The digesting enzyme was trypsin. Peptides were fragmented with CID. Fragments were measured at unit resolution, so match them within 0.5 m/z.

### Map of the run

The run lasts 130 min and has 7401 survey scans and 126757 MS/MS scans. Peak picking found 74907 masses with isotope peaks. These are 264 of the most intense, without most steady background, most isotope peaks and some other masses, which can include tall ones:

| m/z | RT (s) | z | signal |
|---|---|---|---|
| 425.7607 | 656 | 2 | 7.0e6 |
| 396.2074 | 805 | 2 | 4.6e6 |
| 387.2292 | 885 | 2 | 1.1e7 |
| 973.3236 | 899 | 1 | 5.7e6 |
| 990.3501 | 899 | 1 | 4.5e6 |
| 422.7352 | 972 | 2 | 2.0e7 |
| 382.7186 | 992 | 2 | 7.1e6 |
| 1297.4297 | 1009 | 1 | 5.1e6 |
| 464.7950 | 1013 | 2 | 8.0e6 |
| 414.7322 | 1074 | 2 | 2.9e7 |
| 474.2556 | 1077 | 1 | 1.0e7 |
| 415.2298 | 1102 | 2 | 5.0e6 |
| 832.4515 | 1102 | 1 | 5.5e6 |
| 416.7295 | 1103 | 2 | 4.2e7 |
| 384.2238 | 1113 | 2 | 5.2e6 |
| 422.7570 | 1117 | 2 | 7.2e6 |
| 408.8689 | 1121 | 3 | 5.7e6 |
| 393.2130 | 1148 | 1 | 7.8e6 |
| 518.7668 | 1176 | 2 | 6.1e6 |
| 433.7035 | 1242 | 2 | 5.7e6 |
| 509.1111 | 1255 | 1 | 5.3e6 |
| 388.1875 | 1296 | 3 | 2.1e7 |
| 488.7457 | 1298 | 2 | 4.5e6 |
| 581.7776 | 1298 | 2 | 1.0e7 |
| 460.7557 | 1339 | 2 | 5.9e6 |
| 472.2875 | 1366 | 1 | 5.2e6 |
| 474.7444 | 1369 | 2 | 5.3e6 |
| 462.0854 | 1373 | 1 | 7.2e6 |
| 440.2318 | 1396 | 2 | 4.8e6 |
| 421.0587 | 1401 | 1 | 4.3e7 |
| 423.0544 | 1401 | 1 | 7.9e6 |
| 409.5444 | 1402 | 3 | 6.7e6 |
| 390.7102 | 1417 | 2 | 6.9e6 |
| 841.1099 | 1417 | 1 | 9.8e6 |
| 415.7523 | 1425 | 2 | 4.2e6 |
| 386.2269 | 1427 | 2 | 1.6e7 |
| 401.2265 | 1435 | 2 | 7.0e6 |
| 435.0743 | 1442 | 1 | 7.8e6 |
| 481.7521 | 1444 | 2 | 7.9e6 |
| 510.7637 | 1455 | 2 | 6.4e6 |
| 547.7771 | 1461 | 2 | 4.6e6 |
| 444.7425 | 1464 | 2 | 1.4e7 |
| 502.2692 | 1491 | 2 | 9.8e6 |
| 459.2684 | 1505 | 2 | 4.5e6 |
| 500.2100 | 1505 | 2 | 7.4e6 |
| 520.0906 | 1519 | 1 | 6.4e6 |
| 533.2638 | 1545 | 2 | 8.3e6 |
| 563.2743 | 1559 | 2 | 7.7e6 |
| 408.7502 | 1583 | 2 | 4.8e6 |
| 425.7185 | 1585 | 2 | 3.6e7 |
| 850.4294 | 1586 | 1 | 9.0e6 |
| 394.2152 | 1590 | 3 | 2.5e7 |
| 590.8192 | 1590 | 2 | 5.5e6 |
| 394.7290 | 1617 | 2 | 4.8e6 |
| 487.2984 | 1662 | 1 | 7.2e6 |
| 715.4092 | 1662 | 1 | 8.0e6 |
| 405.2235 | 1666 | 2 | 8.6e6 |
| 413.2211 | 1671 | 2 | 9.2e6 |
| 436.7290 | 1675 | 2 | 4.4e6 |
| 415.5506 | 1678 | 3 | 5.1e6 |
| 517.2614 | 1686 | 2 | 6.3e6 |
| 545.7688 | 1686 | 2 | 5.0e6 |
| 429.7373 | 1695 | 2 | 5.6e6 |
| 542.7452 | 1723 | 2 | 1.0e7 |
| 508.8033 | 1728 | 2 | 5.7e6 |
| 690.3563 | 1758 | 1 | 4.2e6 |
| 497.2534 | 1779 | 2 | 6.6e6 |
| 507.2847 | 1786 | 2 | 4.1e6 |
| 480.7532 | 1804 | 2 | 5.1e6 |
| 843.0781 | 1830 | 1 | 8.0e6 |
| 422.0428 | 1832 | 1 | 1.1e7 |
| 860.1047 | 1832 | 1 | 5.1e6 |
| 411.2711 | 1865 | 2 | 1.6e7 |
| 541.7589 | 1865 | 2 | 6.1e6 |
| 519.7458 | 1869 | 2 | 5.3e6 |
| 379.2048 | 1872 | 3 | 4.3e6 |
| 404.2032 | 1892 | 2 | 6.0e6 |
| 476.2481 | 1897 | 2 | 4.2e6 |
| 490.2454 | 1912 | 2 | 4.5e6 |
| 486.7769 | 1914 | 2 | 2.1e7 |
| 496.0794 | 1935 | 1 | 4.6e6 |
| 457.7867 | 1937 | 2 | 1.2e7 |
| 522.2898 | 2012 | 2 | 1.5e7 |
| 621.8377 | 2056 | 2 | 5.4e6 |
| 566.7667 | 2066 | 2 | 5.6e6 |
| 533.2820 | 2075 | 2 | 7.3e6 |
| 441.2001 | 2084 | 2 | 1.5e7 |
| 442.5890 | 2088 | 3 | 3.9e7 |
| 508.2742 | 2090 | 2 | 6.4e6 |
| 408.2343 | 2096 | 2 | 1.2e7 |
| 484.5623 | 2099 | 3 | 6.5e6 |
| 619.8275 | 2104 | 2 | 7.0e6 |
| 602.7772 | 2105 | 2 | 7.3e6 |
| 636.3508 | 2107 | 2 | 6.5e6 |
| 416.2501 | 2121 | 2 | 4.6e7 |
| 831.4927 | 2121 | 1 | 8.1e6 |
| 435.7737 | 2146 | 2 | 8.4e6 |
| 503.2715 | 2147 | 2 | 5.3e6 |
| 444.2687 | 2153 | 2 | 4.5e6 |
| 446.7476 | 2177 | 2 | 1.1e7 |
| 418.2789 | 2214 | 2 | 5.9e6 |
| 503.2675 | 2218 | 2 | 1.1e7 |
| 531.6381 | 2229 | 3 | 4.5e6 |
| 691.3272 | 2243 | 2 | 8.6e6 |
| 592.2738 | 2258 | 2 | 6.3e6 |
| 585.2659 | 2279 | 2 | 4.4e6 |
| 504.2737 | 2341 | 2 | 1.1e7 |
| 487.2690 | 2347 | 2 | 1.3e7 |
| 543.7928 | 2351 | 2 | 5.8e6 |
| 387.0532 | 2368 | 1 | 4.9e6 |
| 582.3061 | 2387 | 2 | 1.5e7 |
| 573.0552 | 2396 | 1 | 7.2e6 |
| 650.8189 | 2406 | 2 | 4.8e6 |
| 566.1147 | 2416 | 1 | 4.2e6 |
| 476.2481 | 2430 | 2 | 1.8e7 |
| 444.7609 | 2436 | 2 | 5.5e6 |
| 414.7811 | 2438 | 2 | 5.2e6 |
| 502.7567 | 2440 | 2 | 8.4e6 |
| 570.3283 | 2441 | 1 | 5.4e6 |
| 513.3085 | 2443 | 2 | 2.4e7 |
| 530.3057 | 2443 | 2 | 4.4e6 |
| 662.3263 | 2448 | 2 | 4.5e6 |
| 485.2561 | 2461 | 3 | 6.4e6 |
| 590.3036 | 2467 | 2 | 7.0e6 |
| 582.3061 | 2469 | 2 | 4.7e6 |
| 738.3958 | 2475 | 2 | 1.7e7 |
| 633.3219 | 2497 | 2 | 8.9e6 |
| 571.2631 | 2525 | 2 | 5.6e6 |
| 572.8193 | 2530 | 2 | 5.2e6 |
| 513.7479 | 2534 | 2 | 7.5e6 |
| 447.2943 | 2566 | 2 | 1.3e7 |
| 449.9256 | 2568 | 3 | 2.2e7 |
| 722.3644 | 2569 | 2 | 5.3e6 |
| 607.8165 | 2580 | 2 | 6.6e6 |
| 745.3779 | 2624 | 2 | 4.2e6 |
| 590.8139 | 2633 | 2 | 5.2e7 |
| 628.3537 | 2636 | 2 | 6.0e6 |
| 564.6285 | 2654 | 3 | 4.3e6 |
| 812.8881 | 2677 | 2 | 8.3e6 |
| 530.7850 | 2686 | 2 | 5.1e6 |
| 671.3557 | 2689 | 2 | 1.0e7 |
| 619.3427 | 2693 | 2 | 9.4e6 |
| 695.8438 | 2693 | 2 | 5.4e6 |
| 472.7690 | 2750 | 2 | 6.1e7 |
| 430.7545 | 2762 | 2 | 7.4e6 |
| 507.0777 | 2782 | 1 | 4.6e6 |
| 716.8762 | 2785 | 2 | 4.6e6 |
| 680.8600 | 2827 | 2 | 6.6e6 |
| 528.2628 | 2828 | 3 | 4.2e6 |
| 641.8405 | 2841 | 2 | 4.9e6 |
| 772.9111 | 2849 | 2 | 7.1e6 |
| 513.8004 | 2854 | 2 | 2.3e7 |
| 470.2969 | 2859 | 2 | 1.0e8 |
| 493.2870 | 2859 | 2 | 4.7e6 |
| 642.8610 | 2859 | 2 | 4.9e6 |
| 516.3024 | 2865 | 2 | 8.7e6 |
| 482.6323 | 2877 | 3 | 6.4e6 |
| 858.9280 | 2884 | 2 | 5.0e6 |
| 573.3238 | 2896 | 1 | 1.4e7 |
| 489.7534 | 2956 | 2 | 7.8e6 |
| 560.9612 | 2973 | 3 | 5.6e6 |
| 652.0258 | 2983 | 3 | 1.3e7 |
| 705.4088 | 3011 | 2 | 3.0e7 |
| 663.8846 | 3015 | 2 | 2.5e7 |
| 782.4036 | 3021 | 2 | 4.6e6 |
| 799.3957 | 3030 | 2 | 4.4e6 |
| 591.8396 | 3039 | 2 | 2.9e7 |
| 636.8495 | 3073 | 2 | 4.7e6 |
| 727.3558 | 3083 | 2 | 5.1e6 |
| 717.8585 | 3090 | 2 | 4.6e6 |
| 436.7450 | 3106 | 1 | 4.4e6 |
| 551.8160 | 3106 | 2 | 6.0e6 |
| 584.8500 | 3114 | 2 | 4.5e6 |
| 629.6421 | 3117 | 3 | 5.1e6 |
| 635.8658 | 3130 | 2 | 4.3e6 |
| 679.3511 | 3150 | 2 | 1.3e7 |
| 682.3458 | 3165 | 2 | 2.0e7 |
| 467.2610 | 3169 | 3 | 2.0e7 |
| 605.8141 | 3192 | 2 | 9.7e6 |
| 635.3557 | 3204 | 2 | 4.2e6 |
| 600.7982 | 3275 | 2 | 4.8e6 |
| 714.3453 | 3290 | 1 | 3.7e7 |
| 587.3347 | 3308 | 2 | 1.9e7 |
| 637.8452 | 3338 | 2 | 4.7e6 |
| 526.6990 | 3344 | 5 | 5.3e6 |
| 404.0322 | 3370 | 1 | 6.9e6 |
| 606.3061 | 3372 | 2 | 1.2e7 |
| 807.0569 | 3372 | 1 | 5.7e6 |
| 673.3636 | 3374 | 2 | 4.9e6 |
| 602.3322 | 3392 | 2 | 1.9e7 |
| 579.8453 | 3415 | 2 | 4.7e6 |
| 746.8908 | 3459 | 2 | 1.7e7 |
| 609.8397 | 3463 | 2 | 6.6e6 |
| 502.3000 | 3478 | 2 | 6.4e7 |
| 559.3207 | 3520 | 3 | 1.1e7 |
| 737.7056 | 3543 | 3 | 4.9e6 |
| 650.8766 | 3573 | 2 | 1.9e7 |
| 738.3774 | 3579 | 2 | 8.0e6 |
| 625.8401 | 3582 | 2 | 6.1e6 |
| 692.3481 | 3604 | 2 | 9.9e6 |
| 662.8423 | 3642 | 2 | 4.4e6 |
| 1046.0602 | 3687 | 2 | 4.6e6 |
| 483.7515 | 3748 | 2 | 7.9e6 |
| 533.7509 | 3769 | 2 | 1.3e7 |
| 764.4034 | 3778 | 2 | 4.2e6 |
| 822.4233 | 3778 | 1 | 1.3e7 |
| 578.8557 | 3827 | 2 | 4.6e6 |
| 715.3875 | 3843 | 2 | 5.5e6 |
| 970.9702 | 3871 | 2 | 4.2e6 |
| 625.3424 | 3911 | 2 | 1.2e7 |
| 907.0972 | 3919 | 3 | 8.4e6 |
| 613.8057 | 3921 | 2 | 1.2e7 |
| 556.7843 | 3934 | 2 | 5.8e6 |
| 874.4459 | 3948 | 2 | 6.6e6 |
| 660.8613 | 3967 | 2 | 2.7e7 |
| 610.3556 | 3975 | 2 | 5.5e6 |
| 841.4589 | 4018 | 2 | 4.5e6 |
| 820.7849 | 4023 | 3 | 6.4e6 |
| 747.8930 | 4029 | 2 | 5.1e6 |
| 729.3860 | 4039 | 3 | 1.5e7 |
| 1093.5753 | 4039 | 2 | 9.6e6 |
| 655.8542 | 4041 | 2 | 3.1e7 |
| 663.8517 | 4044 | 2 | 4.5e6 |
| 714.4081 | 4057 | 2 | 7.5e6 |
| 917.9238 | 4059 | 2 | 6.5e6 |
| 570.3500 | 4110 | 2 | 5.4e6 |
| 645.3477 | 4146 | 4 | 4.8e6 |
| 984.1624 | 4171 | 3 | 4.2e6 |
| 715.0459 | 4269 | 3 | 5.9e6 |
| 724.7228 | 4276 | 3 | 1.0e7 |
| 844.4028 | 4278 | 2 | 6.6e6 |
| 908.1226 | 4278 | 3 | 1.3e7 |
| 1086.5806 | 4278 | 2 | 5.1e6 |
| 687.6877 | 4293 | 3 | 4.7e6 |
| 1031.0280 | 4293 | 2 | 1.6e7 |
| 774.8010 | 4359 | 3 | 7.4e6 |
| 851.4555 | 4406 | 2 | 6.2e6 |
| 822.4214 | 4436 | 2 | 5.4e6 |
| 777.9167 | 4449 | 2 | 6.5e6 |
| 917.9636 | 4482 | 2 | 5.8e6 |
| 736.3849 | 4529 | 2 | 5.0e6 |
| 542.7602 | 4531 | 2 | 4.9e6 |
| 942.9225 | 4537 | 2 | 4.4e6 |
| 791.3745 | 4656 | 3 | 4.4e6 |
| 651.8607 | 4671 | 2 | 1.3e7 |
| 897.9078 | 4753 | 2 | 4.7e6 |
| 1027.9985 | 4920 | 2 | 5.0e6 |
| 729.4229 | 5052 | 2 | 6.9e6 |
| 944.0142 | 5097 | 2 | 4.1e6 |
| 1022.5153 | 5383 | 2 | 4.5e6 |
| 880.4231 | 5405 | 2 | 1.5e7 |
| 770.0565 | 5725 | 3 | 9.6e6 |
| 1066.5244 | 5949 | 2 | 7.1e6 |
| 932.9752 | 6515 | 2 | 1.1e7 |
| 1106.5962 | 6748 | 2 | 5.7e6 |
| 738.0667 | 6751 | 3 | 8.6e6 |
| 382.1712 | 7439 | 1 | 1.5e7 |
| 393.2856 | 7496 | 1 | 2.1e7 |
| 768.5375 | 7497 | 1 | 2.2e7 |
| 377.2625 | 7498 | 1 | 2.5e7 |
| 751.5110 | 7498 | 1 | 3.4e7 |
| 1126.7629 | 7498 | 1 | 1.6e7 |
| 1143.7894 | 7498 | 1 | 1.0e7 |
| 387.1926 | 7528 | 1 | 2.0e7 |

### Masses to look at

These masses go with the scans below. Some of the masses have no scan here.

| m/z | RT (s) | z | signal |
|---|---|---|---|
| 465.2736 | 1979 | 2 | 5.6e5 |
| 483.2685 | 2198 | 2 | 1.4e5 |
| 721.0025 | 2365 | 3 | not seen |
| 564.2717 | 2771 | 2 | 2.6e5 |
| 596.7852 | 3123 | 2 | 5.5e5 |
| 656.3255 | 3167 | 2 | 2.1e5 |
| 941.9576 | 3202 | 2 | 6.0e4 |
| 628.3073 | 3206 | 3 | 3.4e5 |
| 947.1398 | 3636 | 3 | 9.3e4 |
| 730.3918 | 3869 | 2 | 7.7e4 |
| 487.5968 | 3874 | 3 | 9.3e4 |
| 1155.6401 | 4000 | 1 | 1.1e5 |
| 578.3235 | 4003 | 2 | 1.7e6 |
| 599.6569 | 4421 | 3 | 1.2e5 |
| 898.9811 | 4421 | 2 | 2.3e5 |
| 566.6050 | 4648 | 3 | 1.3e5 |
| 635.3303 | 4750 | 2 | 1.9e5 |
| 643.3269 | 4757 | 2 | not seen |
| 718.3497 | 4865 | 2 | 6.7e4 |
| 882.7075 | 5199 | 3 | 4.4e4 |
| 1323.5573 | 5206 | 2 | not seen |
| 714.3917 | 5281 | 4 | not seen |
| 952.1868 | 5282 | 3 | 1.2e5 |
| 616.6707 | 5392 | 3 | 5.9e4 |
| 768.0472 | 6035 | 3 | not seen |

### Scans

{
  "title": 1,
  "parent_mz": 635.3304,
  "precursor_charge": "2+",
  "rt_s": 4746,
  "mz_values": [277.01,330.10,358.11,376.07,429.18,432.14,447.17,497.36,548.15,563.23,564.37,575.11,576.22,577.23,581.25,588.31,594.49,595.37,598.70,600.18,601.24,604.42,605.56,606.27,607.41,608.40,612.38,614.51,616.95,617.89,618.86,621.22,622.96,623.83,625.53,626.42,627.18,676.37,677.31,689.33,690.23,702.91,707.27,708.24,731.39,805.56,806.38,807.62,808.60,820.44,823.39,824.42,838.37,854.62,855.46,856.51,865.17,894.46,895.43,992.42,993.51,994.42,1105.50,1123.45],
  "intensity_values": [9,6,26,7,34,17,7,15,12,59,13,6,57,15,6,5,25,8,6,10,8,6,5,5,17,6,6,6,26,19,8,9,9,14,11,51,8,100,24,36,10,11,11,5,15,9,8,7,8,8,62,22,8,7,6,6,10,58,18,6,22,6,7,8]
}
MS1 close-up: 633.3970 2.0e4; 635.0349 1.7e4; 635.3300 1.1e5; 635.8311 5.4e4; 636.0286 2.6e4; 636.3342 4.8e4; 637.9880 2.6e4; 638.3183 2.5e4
Ions assigned: 432.14 (y4); 563.23 (y5 +M); 676.37 (y6 +L); 823.39 (y7 +F); 894.46 (y8 +A); 993.51 (y9 +V); 497.36 (y9^2); 277.01 (b2 +EF); 376.07 (b3 +V); 447.17 (b4 +A); 707.27 (b6 +FL); 838.37 (b7 +M); 1123.45 (b10 +DGL); 358.11 (b3-H2O); 429.18 (b4-H2O); 576.22 (b5-H2O); 689.33 (b6-H2O); 820.44 (b7-H2O); 992.42 (b9-H2O); 1105.50 (b10-H2O); 626.42 (precursor-H2O^2); 564.37 (y5+i); 577.23 (b5-H2O+i); 677.31 (y6+i); 690.23 (b6-H2O+i); 708.24 (b6+i); 824.42 (y7+i); 895.43 (y8+i); 994.42 (y9+i)
Best candidate: EFVAFLMDGLK - 0.99

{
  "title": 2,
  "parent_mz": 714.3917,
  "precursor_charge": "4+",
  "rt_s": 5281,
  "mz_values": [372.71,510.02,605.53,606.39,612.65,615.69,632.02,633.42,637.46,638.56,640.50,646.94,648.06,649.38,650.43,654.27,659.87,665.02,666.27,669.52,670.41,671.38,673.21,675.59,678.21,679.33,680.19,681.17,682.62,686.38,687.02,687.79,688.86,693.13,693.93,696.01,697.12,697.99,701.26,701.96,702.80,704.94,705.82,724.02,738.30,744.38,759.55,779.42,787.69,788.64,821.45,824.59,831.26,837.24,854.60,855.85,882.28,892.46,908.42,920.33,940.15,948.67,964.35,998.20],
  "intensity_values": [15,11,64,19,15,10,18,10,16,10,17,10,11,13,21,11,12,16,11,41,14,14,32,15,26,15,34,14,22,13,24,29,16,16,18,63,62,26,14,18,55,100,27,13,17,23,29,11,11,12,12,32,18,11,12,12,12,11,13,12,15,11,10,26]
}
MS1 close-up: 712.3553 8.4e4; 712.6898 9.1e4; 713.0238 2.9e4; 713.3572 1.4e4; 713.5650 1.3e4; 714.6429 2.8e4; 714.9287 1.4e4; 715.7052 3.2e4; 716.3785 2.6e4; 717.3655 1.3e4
Ions assigned: 744.38 (y6); 831.26 (y7 +S); 605.53 (y11^2); 669.52 (y13^2 +GA); 704.94 (y14^2 +A); 824.59 (y17^2 +PAA); 738.30 (b8); 908.42 (b10 +VA); 724.02 (b16^2); 759.55 (b17^2 +A)
Best candidate: SGVPNALVVAALDPAAAGAPPALSPEPVFR - 0.90

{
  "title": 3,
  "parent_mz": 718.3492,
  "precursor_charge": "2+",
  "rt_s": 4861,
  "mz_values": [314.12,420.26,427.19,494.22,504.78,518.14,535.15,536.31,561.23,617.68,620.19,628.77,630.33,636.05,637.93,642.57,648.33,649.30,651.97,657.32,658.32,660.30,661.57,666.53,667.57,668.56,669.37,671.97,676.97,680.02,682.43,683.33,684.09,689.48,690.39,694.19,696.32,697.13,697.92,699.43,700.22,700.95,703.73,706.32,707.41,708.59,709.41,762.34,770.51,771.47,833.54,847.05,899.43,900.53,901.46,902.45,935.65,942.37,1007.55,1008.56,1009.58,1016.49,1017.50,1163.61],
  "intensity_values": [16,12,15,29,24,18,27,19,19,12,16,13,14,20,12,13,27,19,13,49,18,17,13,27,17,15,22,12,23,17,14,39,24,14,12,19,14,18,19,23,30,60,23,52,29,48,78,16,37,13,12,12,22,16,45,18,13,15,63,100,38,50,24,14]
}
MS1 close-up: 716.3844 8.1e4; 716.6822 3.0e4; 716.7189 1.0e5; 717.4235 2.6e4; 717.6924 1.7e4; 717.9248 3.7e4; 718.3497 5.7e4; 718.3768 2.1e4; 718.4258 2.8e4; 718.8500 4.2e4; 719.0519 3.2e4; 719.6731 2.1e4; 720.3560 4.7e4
Ions assigned: 494.22 (y4); 657.32 (y5 +Y); 770.51 (y6 +I); 901.46 (y7 +M); 1016.49 (y8 +D); 1163.61 (y9 +F); 420.26 (b4); 535.15 (b5 +D); 942.37 (b8 +MIY); 518.14 (b5-NH3); 762.34 (b7-NH3); 709.41 (precursor-H2O^2); 658.32 (y5+i); 771.47 (y6+i); 902.45 (y7+i); 1017.50 (y8+i)
Best candidate: TGNFDMIYSFLK - 0.99

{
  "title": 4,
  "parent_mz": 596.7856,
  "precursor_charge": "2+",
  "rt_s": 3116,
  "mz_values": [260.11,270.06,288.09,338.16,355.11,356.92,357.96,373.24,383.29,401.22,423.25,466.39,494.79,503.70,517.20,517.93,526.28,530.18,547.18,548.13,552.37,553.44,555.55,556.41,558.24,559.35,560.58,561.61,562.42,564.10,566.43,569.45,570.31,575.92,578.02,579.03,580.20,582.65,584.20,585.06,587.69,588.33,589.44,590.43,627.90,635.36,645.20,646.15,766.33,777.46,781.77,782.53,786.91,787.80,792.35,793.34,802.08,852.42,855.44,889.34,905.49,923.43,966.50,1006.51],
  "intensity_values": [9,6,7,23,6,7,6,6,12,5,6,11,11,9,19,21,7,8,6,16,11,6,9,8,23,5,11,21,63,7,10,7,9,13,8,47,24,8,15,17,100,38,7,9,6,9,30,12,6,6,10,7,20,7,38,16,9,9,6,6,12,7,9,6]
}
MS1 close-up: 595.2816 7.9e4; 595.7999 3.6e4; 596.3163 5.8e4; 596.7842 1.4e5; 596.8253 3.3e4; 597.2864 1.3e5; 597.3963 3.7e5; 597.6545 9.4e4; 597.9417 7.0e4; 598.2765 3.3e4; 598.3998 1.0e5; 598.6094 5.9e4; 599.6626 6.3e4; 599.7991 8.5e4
Ions assigned: 338.16 (y2 +YR); 558.24 (y4 +GY); 645.20 (y5 +S); 792.35 (y6 +F); 905.49 (y7 +L); 1006.51 (y8 +T); 503.70 (y8^2); 288.09 (b3 +GET); 401.22 (b4 +L); 548.13 (b5 +F); 635.36 (b6 +S); 855.44 (b8 +GY); 270.06 (b3-H2O); 530.18 (b5-H2O); 260.11 (a3); 373.24 (a4); 587.69 (precursor-H2O^2); 559.35 (y4+i); 646.15 (y5+i); 793.34 (y6+i)
Best candidate: GETLFSGYYR - 0.99

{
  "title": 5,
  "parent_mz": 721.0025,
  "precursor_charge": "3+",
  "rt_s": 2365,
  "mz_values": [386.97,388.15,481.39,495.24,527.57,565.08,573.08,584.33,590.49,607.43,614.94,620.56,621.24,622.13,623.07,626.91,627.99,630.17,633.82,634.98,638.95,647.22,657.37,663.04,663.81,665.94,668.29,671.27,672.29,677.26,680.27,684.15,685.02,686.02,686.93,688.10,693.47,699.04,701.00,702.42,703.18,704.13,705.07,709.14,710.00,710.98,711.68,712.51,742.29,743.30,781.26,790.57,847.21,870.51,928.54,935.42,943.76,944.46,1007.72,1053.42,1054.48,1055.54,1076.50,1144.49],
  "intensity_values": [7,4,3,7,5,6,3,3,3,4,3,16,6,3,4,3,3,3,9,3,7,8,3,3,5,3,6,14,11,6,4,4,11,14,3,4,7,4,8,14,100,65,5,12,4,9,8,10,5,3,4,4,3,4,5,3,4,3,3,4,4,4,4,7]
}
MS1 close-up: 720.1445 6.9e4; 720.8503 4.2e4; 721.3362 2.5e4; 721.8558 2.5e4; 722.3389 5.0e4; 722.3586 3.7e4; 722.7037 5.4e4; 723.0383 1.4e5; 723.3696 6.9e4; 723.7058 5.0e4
Ions assigned: 584.33 (y5); 671.27 (y6 +S); 870.51 (y8 +QA); 657.37 (y12^2); 790.57 (y14^2 +EH); 928.54 (y16^2 +YL); 711.68 (b6); 1076.50 (b9 +HDI); 693.47 (b6-H2O)
Best candidate: FGTYLEHDISQQASGDHQK - 0.90

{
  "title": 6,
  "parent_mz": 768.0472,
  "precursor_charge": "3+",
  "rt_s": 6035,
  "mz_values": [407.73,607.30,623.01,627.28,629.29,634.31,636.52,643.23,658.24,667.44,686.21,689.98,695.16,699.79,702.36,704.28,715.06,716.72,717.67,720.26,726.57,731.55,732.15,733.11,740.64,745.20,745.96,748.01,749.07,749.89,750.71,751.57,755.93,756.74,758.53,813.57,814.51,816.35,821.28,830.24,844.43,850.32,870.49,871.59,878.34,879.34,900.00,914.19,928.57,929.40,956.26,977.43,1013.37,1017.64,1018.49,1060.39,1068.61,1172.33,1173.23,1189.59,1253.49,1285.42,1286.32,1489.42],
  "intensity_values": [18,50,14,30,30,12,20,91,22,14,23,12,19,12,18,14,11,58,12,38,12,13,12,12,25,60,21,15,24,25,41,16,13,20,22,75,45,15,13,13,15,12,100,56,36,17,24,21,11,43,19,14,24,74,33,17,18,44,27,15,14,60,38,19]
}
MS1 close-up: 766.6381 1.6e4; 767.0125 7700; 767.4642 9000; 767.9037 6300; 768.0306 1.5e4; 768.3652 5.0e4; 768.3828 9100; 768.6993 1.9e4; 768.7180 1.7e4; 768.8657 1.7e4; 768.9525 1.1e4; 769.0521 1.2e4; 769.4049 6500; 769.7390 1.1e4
Ions assigned: 813.57 (y7); 870.49 (y8 +G); 1017.64 (y9 +F); 695.16 (y12^2 +EEI); 623.01 (b5); 914.19 (b7 +YK); 1172.33 (b9 +EE); 1285.42 (b10 +I); 643.23 (b10^2); 1489.42 (b12 +FG); 745.20 (b12^2); 900.00 (b15^2 +PVL); 1013.37 (b17^2 +LL); 634.31 (b10-H2O^2); 716.72 (b11^2 or y6); 814.51 (y7+i); 871.59 (y8+i); 1018.49 (y9+i); 1173.23 (b9+i); 1286.32 (b10+i)
Best candidate: SDMEC[+57.0215]YKEEIFGPVLLLMK - 0.90

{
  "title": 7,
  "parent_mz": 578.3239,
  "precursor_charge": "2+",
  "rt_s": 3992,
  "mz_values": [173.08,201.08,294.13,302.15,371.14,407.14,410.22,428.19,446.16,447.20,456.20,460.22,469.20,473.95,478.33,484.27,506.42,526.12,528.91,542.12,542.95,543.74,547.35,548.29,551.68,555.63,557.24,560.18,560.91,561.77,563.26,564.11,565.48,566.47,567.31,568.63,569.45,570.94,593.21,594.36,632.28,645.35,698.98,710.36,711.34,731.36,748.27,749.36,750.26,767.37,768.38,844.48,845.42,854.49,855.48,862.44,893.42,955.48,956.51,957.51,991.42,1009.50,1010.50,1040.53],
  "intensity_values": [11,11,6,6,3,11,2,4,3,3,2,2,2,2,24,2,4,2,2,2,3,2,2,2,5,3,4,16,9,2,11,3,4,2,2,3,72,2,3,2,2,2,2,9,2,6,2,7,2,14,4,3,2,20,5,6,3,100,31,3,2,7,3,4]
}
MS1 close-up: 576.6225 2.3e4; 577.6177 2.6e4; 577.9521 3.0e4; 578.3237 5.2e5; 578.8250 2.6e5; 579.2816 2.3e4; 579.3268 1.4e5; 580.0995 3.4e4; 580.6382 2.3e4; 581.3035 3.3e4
Ions assigned: 294.13 (y2 +FK); 407.14 (y3 +L); 506.42 (y4 +V); 563.26 (y5 +G); 710.36 (y6 +F); 767.37 (y7 +G); 854.49 (y8 +S); 955.48 (y9 +T); 478.33 (y9^2); 201.08 (b2 +SI); 302.15 (b3 +T); 446.16 (b5 +SG); 593.21 (b6 +F); 749.36 (b8 +GV); 862.44 (b9 +L); 1009.50 (b10 +F); 371.14 (b4-H2O); 428.19 (b5-H2O); 632.28 (b7-H2O); 731.36 (b8-H2O); 844.48 (b9-H2O); 173.08 (a2); 569.45 (precursor-H2O^2); 564.11 (y5+i); 711.34 (y6+i); 750.26 (b8+i); 768.38 (y7+i); 855.48 (y8+i); 956.51 (y9+i); 1010.50 (b10+i)
Best candidate: SITSGFGVLFK - 0.99

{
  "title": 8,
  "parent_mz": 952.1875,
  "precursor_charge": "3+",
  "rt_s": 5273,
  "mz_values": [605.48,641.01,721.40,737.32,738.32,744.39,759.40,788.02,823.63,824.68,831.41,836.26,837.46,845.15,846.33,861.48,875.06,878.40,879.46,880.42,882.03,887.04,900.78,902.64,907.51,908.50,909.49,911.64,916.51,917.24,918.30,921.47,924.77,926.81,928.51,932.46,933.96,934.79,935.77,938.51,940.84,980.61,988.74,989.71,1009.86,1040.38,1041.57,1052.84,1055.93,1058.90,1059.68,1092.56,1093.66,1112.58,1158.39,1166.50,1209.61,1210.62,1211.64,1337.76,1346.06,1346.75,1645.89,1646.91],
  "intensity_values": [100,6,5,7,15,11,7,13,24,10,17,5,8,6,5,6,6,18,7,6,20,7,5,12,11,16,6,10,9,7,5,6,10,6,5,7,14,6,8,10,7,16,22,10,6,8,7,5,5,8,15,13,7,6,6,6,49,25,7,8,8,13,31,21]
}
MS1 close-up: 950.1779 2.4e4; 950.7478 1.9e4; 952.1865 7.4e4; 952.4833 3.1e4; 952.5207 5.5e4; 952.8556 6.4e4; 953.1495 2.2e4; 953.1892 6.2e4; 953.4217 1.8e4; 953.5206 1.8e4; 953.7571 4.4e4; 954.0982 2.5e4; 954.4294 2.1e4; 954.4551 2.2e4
Same neutral mass as scan 2, in a different charge state and at about the same time. Recurring here: that scan's b8, b10, b17^2, y6, y7 and y11^2.
Ions assigned: 744.39 (y6); 831.41 (y7 +S); 1112.58 (y10 +PAL); 1209.61 (y11 +P); 605.48 (y11^2); 641.01 (y12^2 +A); 1337.76 (y13 +G); 882.03 (y18^2); 938.51 (y19^2 +L); 738.32 (b8); 837.46 (b9 +V); 908.50 (b10 +A); 1092.56 (b12 +AL); 759.40 (b17^2); 788.02 (b18^2 +G); 1645.89 (b19 +A); 823.63 (b19^2); 1346.75 (y28-H2O^2); 721.40 (b8-NH3); 911.64 (b21-H2O^2); 909.49 (b10+i); 1093.66 (b12+i); 1210.62 (y11+i); 1646.91 (b19+i)
Best candidate: SGVPNALVVAALDPAAAGAPPALSPEPVFR - 0.90

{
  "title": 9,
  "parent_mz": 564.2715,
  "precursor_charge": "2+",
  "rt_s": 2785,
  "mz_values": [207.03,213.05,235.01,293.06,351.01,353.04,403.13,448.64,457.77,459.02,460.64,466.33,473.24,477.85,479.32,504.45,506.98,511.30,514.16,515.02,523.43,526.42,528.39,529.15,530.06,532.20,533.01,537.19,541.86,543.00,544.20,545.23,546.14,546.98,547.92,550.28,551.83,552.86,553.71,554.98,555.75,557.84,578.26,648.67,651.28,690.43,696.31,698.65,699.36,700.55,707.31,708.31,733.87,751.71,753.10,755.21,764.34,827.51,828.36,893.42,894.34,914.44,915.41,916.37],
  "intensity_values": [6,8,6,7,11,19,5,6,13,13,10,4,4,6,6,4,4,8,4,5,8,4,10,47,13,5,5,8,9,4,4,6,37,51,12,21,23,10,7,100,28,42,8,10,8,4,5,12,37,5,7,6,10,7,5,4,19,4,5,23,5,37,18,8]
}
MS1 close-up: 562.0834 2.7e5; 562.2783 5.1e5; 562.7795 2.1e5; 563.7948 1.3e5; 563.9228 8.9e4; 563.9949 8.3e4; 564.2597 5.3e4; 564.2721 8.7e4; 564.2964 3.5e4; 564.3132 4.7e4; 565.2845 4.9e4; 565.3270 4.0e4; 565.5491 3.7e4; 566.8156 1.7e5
Ions assigned: 403.13 (y3 +VER); 550.28 (y4 +F); 764.34 (y6 +DV); 893.42 (y7 +E); 529.15 (y8^2 +Y); 235.01 (b2 +AY); 479.32 (b4 +ED); 578.26 (b5 +V); 532.20 (y4-H2O); 707.31 (b6-H2O); 207.03 (a2); 554.98 (precursor-H2O^2); 894.34 (y7+i)
Best candidate: AYEDVFVER - 0.99

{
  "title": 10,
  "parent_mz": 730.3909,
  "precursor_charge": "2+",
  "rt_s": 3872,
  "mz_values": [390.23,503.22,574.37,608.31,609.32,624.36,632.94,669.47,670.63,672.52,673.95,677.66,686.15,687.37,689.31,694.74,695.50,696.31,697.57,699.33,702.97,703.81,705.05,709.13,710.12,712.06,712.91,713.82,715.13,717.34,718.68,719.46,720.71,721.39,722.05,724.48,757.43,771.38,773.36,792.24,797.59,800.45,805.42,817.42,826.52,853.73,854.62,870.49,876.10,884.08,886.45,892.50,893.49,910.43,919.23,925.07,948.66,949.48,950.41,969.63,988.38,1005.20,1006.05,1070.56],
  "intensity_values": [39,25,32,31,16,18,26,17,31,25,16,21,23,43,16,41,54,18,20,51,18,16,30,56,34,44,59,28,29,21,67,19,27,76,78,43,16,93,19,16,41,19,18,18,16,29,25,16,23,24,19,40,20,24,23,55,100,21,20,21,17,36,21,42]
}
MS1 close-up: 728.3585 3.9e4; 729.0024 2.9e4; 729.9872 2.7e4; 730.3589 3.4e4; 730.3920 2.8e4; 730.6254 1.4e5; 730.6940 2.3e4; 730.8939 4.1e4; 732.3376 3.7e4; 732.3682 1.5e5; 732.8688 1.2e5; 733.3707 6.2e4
Ions assigned: 390.23 (y3 +SQR); 503.22 (y4 +I); 574.37 (y5 +A); 687.37 (y6 +L); 800.45 (y7 +I); 773.36 (b7); 886.45 (b8 +L); 1070.56 (b10 +AI); 721.39 (precursor-H2O^2)
Best candidate: SQESDLILAISQR - 0.90

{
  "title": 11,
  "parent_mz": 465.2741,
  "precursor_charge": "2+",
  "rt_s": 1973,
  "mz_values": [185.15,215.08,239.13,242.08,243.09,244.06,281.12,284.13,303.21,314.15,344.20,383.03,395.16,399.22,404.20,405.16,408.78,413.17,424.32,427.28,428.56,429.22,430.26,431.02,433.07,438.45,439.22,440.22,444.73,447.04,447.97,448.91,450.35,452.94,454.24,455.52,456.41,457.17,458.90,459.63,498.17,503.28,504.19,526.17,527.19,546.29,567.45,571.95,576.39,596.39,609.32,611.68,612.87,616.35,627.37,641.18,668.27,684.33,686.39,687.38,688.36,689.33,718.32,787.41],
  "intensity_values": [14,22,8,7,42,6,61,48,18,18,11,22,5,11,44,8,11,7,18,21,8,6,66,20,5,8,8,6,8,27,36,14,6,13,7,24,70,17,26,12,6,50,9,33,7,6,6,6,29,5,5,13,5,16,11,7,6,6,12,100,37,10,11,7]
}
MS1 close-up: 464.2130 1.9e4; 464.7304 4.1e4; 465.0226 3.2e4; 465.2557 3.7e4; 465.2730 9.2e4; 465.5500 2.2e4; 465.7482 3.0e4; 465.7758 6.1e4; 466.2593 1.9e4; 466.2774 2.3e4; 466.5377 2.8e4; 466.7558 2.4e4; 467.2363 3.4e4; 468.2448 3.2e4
Ions assigned: 303.21 (y3 +GAR); 404.20 (y4 +T); 503.28 (y5 +V); 616.35 (y6 +L); 687.38 (y7 +A); 344.20 (y7^2); 408.78 (y8^2 +E); 243.09 (b2 +LE); 314.15 (b3 +A); 427.28 (b4 +L); 526.17 (b5 +V); 627.37 (b6 +T); 684.33 (b7 +G); 609.32 (b6-H2O); 215.08 (a2); 399.22 (a4); 456.41 (precursor-H2O^2); 405.16 (y4+i); 504.19 (y5+i); 527.19 (b5+i); 688.36 (y7+i)
Best candidate: LEALVTGAR - 0.99

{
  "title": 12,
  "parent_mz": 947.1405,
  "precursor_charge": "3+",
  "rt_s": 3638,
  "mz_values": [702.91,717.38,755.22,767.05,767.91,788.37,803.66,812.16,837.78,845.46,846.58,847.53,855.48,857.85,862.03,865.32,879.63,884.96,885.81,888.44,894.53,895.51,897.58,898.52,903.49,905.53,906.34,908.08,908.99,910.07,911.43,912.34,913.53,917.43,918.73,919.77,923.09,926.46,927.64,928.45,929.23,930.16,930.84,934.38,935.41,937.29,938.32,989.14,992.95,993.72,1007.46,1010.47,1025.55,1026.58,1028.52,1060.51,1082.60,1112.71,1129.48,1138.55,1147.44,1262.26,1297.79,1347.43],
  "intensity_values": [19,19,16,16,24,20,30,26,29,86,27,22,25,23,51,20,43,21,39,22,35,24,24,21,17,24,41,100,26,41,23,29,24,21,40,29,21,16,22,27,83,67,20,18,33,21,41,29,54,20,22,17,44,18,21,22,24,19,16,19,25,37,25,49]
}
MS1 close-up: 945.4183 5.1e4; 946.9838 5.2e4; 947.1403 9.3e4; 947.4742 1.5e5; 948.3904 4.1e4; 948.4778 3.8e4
Ions assigned: 717.38 (y7); 788.37 (y8 +A); 845.46 (y9 +G); 1060.51 (y12 +GSA); 1147.44 (y13 +S); 702.91 (y16^2 +DAA); 879.63 (y21^2); 908.08 (y22^2 +G); 992.95 (y24^2 +GL); 1028.52 (y25^2 +A); 1112.71 (y27^2 +PA); 855.48 (b9); 912.34 (b10 +G); 1025.55 (b11 +L); 1082.60 (b12 +G); 918.73 (b22^2); 1262.26 (b30^2); 1297.79 (b31^2 +A); 1347.43 (b32^2 +V); 1007.46 (b11-H2O); 910.07 (b22-H2O^2); 767.05 (y18^2 or b18-H2O^2); 846.58 (y9+i)
Best candidate: LSLTSNPAAGLGPGAAGDAASGSAGAEEAAAVK - 0.90

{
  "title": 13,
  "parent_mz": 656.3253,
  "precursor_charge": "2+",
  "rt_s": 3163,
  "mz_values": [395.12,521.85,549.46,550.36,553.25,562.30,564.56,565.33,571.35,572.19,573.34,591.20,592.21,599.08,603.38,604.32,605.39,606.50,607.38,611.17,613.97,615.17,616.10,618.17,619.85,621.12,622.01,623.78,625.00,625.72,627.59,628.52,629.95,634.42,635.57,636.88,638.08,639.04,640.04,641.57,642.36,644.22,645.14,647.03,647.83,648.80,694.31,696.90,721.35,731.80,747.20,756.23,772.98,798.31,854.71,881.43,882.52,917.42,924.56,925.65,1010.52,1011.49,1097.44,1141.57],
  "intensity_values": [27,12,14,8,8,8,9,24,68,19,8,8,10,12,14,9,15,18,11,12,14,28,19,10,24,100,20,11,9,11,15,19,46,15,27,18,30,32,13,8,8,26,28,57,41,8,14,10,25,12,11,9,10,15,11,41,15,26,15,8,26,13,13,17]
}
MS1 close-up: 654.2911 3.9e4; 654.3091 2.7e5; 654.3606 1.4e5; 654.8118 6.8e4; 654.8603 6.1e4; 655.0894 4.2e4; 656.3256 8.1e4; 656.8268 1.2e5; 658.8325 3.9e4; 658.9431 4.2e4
Ions assigned: 395.12 (y3 +FTK); 565.33 (y5 +GI); 721.35 (y7 +GV); 881.43 (y8 +C[+57.0215]); 1010.52 (y9 +E); 1141.57 (y10 +M); 571.35 (y10^2); 591.20 (b5); 747.20 (b7 +GV); 917.42 (b9 +GI); 647.03 (precursor-H2O^2); 882.52 (y8+i); 1011.49 (y9+i)
Best candidate: VAMEC[+57.0215]GVGIFTK - 0.99

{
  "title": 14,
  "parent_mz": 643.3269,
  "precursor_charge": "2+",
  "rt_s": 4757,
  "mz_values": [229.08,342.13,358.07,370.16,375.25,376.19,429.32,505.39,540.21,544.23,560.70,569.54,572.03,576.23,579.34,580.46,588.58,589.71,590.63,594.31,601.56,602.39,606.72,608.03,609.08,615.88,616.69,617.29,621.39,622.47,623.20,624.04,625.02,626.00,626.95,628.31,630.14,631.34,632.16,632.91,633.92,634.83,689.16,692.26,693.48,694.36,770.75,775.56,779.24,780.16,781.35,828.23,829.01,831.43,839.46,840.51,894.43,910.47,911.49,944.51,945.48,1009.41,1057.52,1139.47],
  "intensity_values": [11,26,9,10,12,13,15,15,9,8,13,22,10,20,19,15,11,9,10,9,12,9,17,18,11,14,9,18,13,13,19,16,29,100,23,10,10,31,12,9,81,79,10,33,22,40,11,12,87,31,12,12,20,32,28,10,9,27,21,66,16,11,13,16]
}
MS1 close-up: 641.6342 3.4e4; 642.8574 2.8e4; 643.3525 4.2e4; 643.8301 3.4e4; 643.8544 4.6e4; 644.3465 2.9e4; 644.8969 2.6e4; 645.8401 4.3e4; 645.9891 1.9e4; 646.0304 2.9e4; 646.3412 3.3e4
Relative to scan 1, this peptide measures about 15.99 Da heavier. Recurring here: that scan's b3. Moved by the same mass: scan 1's b10 to 1139.47, y5 to 579.34, y6 to 692.26, y7 to 839.46, y8 to 910.47.
Ions assigned: 579.34 (y5); 692.26 (y6 +L); 839.46 (y7 +F); 910.47 (y8 +A); 1009.41 (y9 +V); 505.39 (y9^2); 376.19 (b3 +EFV); 594.31 (b5 +AF); 1139.47 (b10); 358.07 (b3-H2O); 429.32 (b4-H2O); 576.23 (b5-H2O); 633.92 (precursor-H2O^2); 840.51 (y7+i)
Best candidate: EFVAFLM[+15.9949]DGLK - 0.99

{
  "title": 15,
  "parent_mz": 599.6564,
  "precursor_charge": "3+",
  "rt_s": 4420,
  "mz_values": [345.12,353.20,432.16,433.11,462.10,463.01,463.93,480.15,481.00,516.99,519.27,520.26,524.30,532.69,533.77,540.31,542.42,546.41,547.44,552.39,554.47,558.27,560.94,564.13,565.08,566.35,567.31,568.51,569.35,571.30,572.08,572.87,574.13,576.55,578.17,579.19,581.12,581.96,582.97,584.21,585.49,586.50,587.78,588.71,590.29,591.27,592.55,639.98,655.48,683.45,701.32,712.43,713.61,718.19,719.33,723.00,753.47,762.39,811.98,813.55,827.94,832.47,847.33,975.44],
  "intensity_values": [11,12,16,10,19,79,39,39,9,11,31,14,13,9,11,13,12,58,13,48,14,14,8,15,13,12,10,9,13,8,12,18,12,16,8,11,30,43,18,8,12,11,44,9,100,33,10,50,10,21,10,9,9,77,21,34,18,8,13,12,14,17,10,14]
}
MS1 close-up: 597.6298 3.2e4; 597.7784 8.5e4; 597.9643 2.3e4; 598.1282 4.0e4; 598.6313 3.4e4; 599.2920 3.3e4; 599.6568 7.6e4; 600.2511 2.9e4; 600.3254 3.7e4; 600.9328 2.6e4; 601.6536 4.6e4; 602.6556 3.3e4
Ions assigned: 345.12 (y3 +AVR); 432.16 (y4 +S); 519.27 (y5 +S); 590.29 (y6 +A); 516.99 (y10^2); 723.00 (y14^2); 827.94 (y16^2 +PL); 353.20 (b4); 581.12 (b6 +PM); 639.98 (b13^2); 683.45 (b14^2 +S); 762.39 (b16^2 +SA); 811.98 (b17^2 +V); 520.26 (y5+i); 591.27 (y6+i)
Best candidate: AAPLPMSPLESLASSAVR - 0.99

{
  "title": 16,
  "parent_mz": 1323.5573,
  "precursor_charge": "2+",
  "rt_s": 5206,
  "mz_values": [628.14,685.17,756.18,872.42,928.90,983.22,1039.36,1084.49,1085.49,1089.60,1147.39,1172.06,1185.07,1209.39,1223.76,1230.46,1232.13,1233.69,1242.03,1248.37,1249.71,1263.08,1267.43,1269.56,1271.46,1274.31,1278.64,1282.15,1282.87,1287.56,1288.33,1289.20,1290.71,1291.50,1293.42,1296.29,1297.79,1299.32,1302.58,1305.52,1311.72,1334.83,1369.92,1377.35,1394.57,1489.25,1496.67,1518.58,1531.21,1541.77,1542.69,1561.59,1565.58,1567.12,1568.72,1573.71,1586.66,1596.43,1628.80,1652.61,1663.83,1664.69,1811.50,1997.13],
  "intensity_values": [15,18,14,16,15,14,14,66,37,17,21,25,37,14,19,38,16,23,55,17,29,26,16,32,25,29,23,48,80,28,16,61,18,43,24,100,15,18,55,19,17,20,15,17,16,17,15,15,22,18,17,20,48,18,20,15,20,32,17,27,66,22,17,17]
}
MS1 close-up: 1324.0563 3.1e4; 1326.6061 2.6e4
Ions assigned: 628.14 (y5); 872.42 (y7 +ML); 1084.49 (y9 +PD); 1334.83 (y11 +SY); 1565.58 (y14 +GSS); 983.22 (b7); 1311.72 (b11); 1561.59 (b13 +SY); 1293.42 (b11-H2O); 1085.49 (y9+i)
Best candidate: DYDGWC[+57.0215]WPGSSSYPDMLNPEIR via the M+1 peak - 0.60

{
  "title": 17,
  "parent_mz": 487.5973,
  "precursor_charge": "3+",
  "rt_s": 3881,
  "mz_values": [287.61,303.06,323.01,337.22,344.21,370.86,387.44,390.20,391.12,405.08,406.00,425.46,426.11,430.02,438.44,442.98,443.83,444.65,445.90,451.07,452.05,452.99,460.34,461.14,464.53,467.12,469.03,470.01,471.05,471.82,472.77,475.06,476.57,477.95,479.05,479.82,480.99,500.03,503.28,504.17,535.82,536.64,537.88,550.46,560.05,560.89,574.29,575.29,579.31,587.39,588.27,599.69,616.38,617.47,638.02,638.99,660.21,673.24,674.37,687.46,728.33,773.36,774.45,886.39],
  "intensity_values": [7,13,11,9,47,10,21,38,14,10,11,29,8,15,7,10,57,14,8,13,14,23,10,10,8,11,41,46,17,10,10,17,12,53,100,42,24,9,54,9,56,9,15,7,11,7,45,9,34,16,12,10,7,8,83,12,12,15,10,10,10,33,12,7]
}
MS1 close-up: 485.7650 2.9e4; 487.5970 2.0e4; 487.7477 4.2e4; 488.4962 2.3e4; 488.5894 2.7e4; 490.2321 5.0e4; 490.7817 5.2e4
Ions assigned: 303.06 (y2 +QR); 390.20 (y3 +S); 503.28 (y4 +I); 574.29 (y5 +A); 287.61 (y5^2); 687.46 (y6 +L); 344.21 (y6^2); 660.21 (b6); 773.36 (b7 +I); 387.44 (b7^2); 886.39 (b8 +L); 443.83 (b8^2); 479.05 (b9^2 +A); 535.82 (b10^2 +I); 579.31 (b11^2 +S); 391.12 (y3+i); 504.17 (y4+i); 575.29 (y5+i); 774.45 (b7+i)
Best candidate: SQESDLILAISQR via the M+1 peak - 0.99

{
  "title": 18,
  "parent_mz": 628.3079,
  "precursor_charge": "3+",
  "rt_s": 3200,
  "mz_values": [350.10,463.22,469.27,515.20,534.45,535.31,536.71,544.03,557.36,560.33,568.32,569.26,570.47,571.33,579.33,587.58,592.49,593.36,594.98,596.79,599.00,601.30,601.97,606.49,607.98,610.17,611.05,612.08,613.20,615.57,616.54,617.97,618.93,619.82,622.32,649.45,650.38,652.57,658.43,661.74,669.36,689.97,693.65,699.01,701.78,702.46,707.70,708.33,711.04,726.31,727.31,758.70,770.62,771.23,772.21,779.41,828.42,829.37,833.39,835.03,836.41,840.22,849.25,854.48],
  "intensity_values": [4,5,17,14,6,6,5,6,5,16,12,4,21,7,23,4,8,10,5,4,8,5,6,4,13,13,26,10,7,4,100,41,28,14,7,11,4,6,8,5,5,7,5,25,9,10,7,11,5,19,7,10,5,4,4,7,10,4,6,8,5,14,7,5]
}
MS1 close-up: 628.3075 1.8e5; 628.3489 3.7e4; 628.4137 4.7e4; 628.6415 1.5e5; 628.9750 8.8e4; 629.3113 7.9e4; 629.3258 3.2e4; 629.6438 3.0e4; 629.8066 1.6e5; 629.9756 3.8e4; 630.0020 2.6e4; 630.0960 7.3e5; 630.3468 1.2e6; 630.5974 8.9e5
Ions assigned: 469.27 (y3 +FFR); 568.32 (y4 +V); 669.36 (y5 +T); 726.31 (y6 +G); 854.48 (y8 +GA); 350.10 (b3 +GEY); 463.22 (b4 +I); 515.20 (b9^2); 579.33 (b11^2 +GA); 607.98 (b12^2 +G); 570.47 (b11-H2O^2); 699.01 (b14-H2O^2); 649.45 (b13-H2O^2 or a6); 569.26 (y4+i); 727.31 (y6+i)
Best candidate: GEYIVDHNTGAGTVFFR - 0.99

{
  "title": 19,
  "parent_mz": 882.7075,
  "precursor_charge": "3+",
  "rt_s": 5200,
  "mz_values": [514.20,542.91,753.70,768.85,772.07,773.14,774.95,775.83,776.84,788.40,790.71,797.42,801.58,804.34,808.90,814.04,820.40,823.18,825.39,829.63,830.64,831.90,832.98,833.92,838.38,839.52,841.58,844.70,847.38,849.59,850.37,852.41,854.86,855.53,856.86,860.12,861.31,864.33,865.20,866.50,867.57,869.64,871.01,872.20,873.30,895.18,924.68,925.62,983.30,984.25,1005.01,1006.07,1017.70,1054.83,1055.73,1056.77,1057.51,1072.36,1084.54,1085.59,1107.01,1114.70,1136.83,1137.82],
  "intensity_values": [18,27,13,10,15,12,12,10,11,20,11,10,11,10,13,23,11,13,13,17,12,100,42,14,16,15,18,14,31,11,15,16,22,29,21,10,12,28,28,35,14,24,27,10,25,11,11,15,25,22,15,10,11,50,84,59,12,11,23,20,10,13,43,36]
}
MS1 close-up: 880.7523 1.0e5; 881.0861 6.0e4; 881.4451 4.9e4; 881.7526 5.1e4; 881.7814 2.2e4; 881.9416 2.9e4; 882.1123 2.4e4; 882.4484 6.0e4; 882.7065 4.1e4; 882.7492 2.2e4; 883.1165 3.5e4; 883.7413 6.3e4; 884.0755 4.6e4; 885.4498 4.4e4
Ions assigned: 514.20 (y4); 1084.54 (y9); 831.90 (y15^2); 1005.01 (y17^2 +C[+57.0215]W); 983.30 (b7); 1085.59 (y9+i)
Best candidate: DYDGWC[+57.0215]WPGSSSYPDMLNPEIR via the M+1 peak - 0.75

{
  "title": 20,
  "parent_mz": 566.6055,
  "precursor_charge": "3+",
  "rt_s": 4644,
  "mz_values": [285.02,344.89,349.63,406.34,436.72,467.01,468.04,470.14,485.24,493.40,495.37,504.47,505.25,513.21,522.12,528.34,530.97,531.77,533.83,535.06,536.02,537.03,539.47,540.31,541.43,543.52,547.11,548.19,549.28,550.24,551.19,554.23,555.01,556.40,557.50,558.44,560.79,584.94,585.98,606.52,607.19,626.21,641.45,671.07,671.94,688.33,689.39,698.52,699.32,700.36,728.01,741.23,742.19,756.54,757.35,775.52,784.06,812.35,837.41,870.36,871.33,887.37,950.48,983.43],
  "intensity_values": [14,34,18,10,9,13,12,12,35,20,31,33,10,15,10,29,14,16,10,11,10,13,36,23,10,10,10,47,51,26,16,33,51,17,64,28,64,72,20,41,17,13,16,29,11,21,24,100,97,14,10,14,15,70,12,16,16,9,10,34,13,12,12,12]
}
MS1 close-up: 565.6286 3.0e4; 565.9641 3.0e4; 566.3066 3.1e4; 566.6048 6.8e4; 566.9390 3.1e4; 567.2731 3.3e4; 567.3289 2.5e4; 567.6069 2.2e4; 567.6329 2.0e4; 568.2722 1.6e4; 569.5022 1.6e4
Ions assigned: 470.14 (y4); 698.52 (y6 +ID); 406.34 (y7^2 +I); 528.34 (y9^2 +DE); 584.94 (y10^2 +L); 641.45 (y11^2 +L); 756.54 (y13^2 +DD); 887.37 (b7); 557.50 (b9^2 +II); 560.79 (precursor-H2O^3)
Best candidate: WDDLLDEIIDDHAK - 0.99

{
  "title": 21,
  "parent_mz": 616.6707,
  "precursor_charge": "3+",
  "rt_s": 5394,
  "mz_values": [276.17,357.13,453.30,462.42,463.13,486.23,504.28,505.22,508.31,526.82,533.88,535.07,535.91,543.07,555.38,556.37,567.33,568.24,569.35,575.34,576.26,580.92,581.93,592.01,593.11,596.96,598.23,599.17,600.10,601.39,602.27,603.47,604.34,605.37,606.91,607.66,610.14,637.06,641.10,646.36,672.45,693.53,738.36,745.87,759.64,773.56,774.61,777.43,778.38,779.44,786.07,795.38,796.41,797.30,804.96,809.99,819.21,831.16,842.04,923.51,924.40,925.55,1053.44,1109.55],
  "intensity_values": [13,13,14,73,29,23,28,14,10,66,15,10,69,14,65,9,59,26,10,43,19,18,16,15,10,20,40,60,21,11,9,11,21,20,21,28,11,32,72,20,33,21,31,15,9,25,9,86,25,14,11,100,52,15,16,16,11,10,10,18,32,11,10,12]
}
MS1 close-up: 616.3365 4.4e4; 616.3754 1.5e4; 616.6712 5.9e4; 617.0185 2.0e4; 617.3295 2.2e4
Ions assigned: 575.34 (y5); 738.36 (y6 +Y); 795.38 (y7 +G); 923.51 (y8 +Q); 462.42 (y8^2); 535.91 (y9^2 +F); 641.10 (y11^2 +PI); 819.21 (y14^2 +NLE); 567.33 (b5); 777.43 (b7 +PI); 924.40 (b8 +F); 526.82 (b9^2 +Q); 1109.55 (b10 +G); 555.38 (b10^2); 637.06 (b11^2 +Y); 693.53 (b12^2 +I); 646.36 (b6-H2O); 842.04 (b15-H2O^2); 568.24 (b5+i); 576.26 (y5+i); 796.41 (y7+i); 925.55 (b8+i)
Best candidate: PINLEPIFQGYIDSLK via the M+1 peak - 0.90

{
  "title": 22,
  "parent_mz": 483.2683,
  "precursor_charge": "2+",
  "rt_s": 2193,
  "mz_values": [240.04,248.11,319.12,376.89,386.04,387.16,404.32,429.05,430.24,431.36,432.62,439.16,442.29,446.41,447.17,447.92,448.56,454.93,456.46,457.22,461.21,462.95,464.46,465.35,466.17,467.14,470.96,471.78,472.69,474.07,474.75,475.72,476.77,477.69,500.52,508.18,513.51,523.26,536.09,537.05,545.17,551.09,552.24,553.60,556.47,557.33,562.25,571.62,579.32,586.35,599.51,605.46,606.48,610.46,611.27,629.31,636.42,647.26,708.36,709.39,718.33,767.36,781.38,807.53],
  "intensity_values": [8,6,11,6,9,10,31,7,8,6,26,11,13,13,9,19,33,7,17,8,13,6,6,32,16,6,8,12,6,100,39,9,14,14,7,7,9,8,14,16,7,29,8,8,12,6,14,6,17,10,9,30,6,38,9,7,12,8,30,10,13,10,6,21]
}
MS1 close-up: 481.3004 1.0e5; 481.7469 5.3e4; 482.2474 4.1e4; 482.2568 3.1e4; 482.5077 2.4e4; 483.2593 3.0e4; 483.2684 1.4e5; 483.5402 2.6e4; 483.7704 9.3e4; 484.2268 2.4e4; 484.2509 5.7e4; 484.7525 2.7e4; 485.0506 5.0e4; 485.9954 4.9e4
Ions assigned: 248.11 (y2 +TK); 319.12 (y3 +A); 579.32 (y5 +FI); 708.36 (y6 +E); 807.53 (y7 +V); 404.32 (y7^2); 454.93 (y8^2 +T); 387.16 (b4); 647.26 (b6 +FI); 718.33 (b7 +A); 240.04 (b3-H2O); 629.31 (b6-H2O); 474.07 (precursor-H2O^2); 709.39 (y6+i)
Best candidate: GTVEFIATK - 0.99

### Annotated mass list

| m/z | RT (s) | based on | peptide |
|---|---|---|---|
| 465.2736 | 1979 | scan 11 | LEALVTGAR |
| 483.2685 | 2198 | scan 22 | GTVEFIATK |
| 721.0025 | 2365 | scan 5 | FGTYLEHDISQQASGDHQK |
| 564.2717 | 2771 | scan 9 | AYEDVFVER |
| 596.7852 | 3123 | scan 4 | GETLFSGYYR |
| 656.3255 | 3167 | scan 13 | VAMEC[+57.0215]GVGIFTK |
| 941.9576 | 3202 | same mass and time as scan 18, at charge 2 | GEYIVDHNTGAGTVFFR |
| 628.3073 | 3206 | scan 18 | GEYIVDHNTGAGTVFFR |
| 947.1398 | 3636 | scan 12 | LSLTSNPAAGLGPGAAGDAASGSAGAEEAAAVK |
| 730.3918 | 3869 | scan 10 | SQESDLILAISQR |
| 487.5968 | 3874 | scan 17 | SQESDLILAISQR via the M+1 peak |
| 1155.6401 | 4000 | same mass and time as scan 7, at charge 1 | SITSGFGVLFK |
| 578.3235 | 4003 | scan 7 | SITSGFGVLFK |
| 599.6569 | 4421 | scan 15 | AAPLPMSPLESLASSAVR |
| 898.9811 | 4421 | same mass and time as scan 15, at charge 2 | AAPLPMSPLESLASSAVR |
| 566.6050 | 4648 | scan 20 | WDDLLDEIIDDHAK |
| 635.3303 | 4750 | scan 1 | EFVAFLMDGLK |
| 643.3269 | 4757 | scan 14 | EFVAFLM[+15.9949]DGLK |
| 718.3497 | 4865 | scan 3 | TGNFDMIYSFLK |
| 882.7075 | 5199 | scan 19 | DYDGWC[+57.0215]WPGSSSYPDMLNPEIR via the M+1 peak (uncertain) |
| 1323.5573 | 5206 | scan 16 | DYDGWC[+57.0215]WPGSSSYPDMLNPEIR via the M+1 peak (uncertain) |
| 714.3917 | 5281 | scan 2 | SGVPNALVVAALDPAAAGAPPALSPEPVFR |
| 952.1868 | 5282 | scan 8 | SGVPNALVVAALDPAAAGAPPALSPEPVFR |
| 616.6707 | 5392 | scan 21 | PINLEPIFQGYIDSLK via the M+1 peak |
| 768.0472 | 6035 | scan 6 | SDMEC[+57.0215]YKEEIFGPVLLLMK |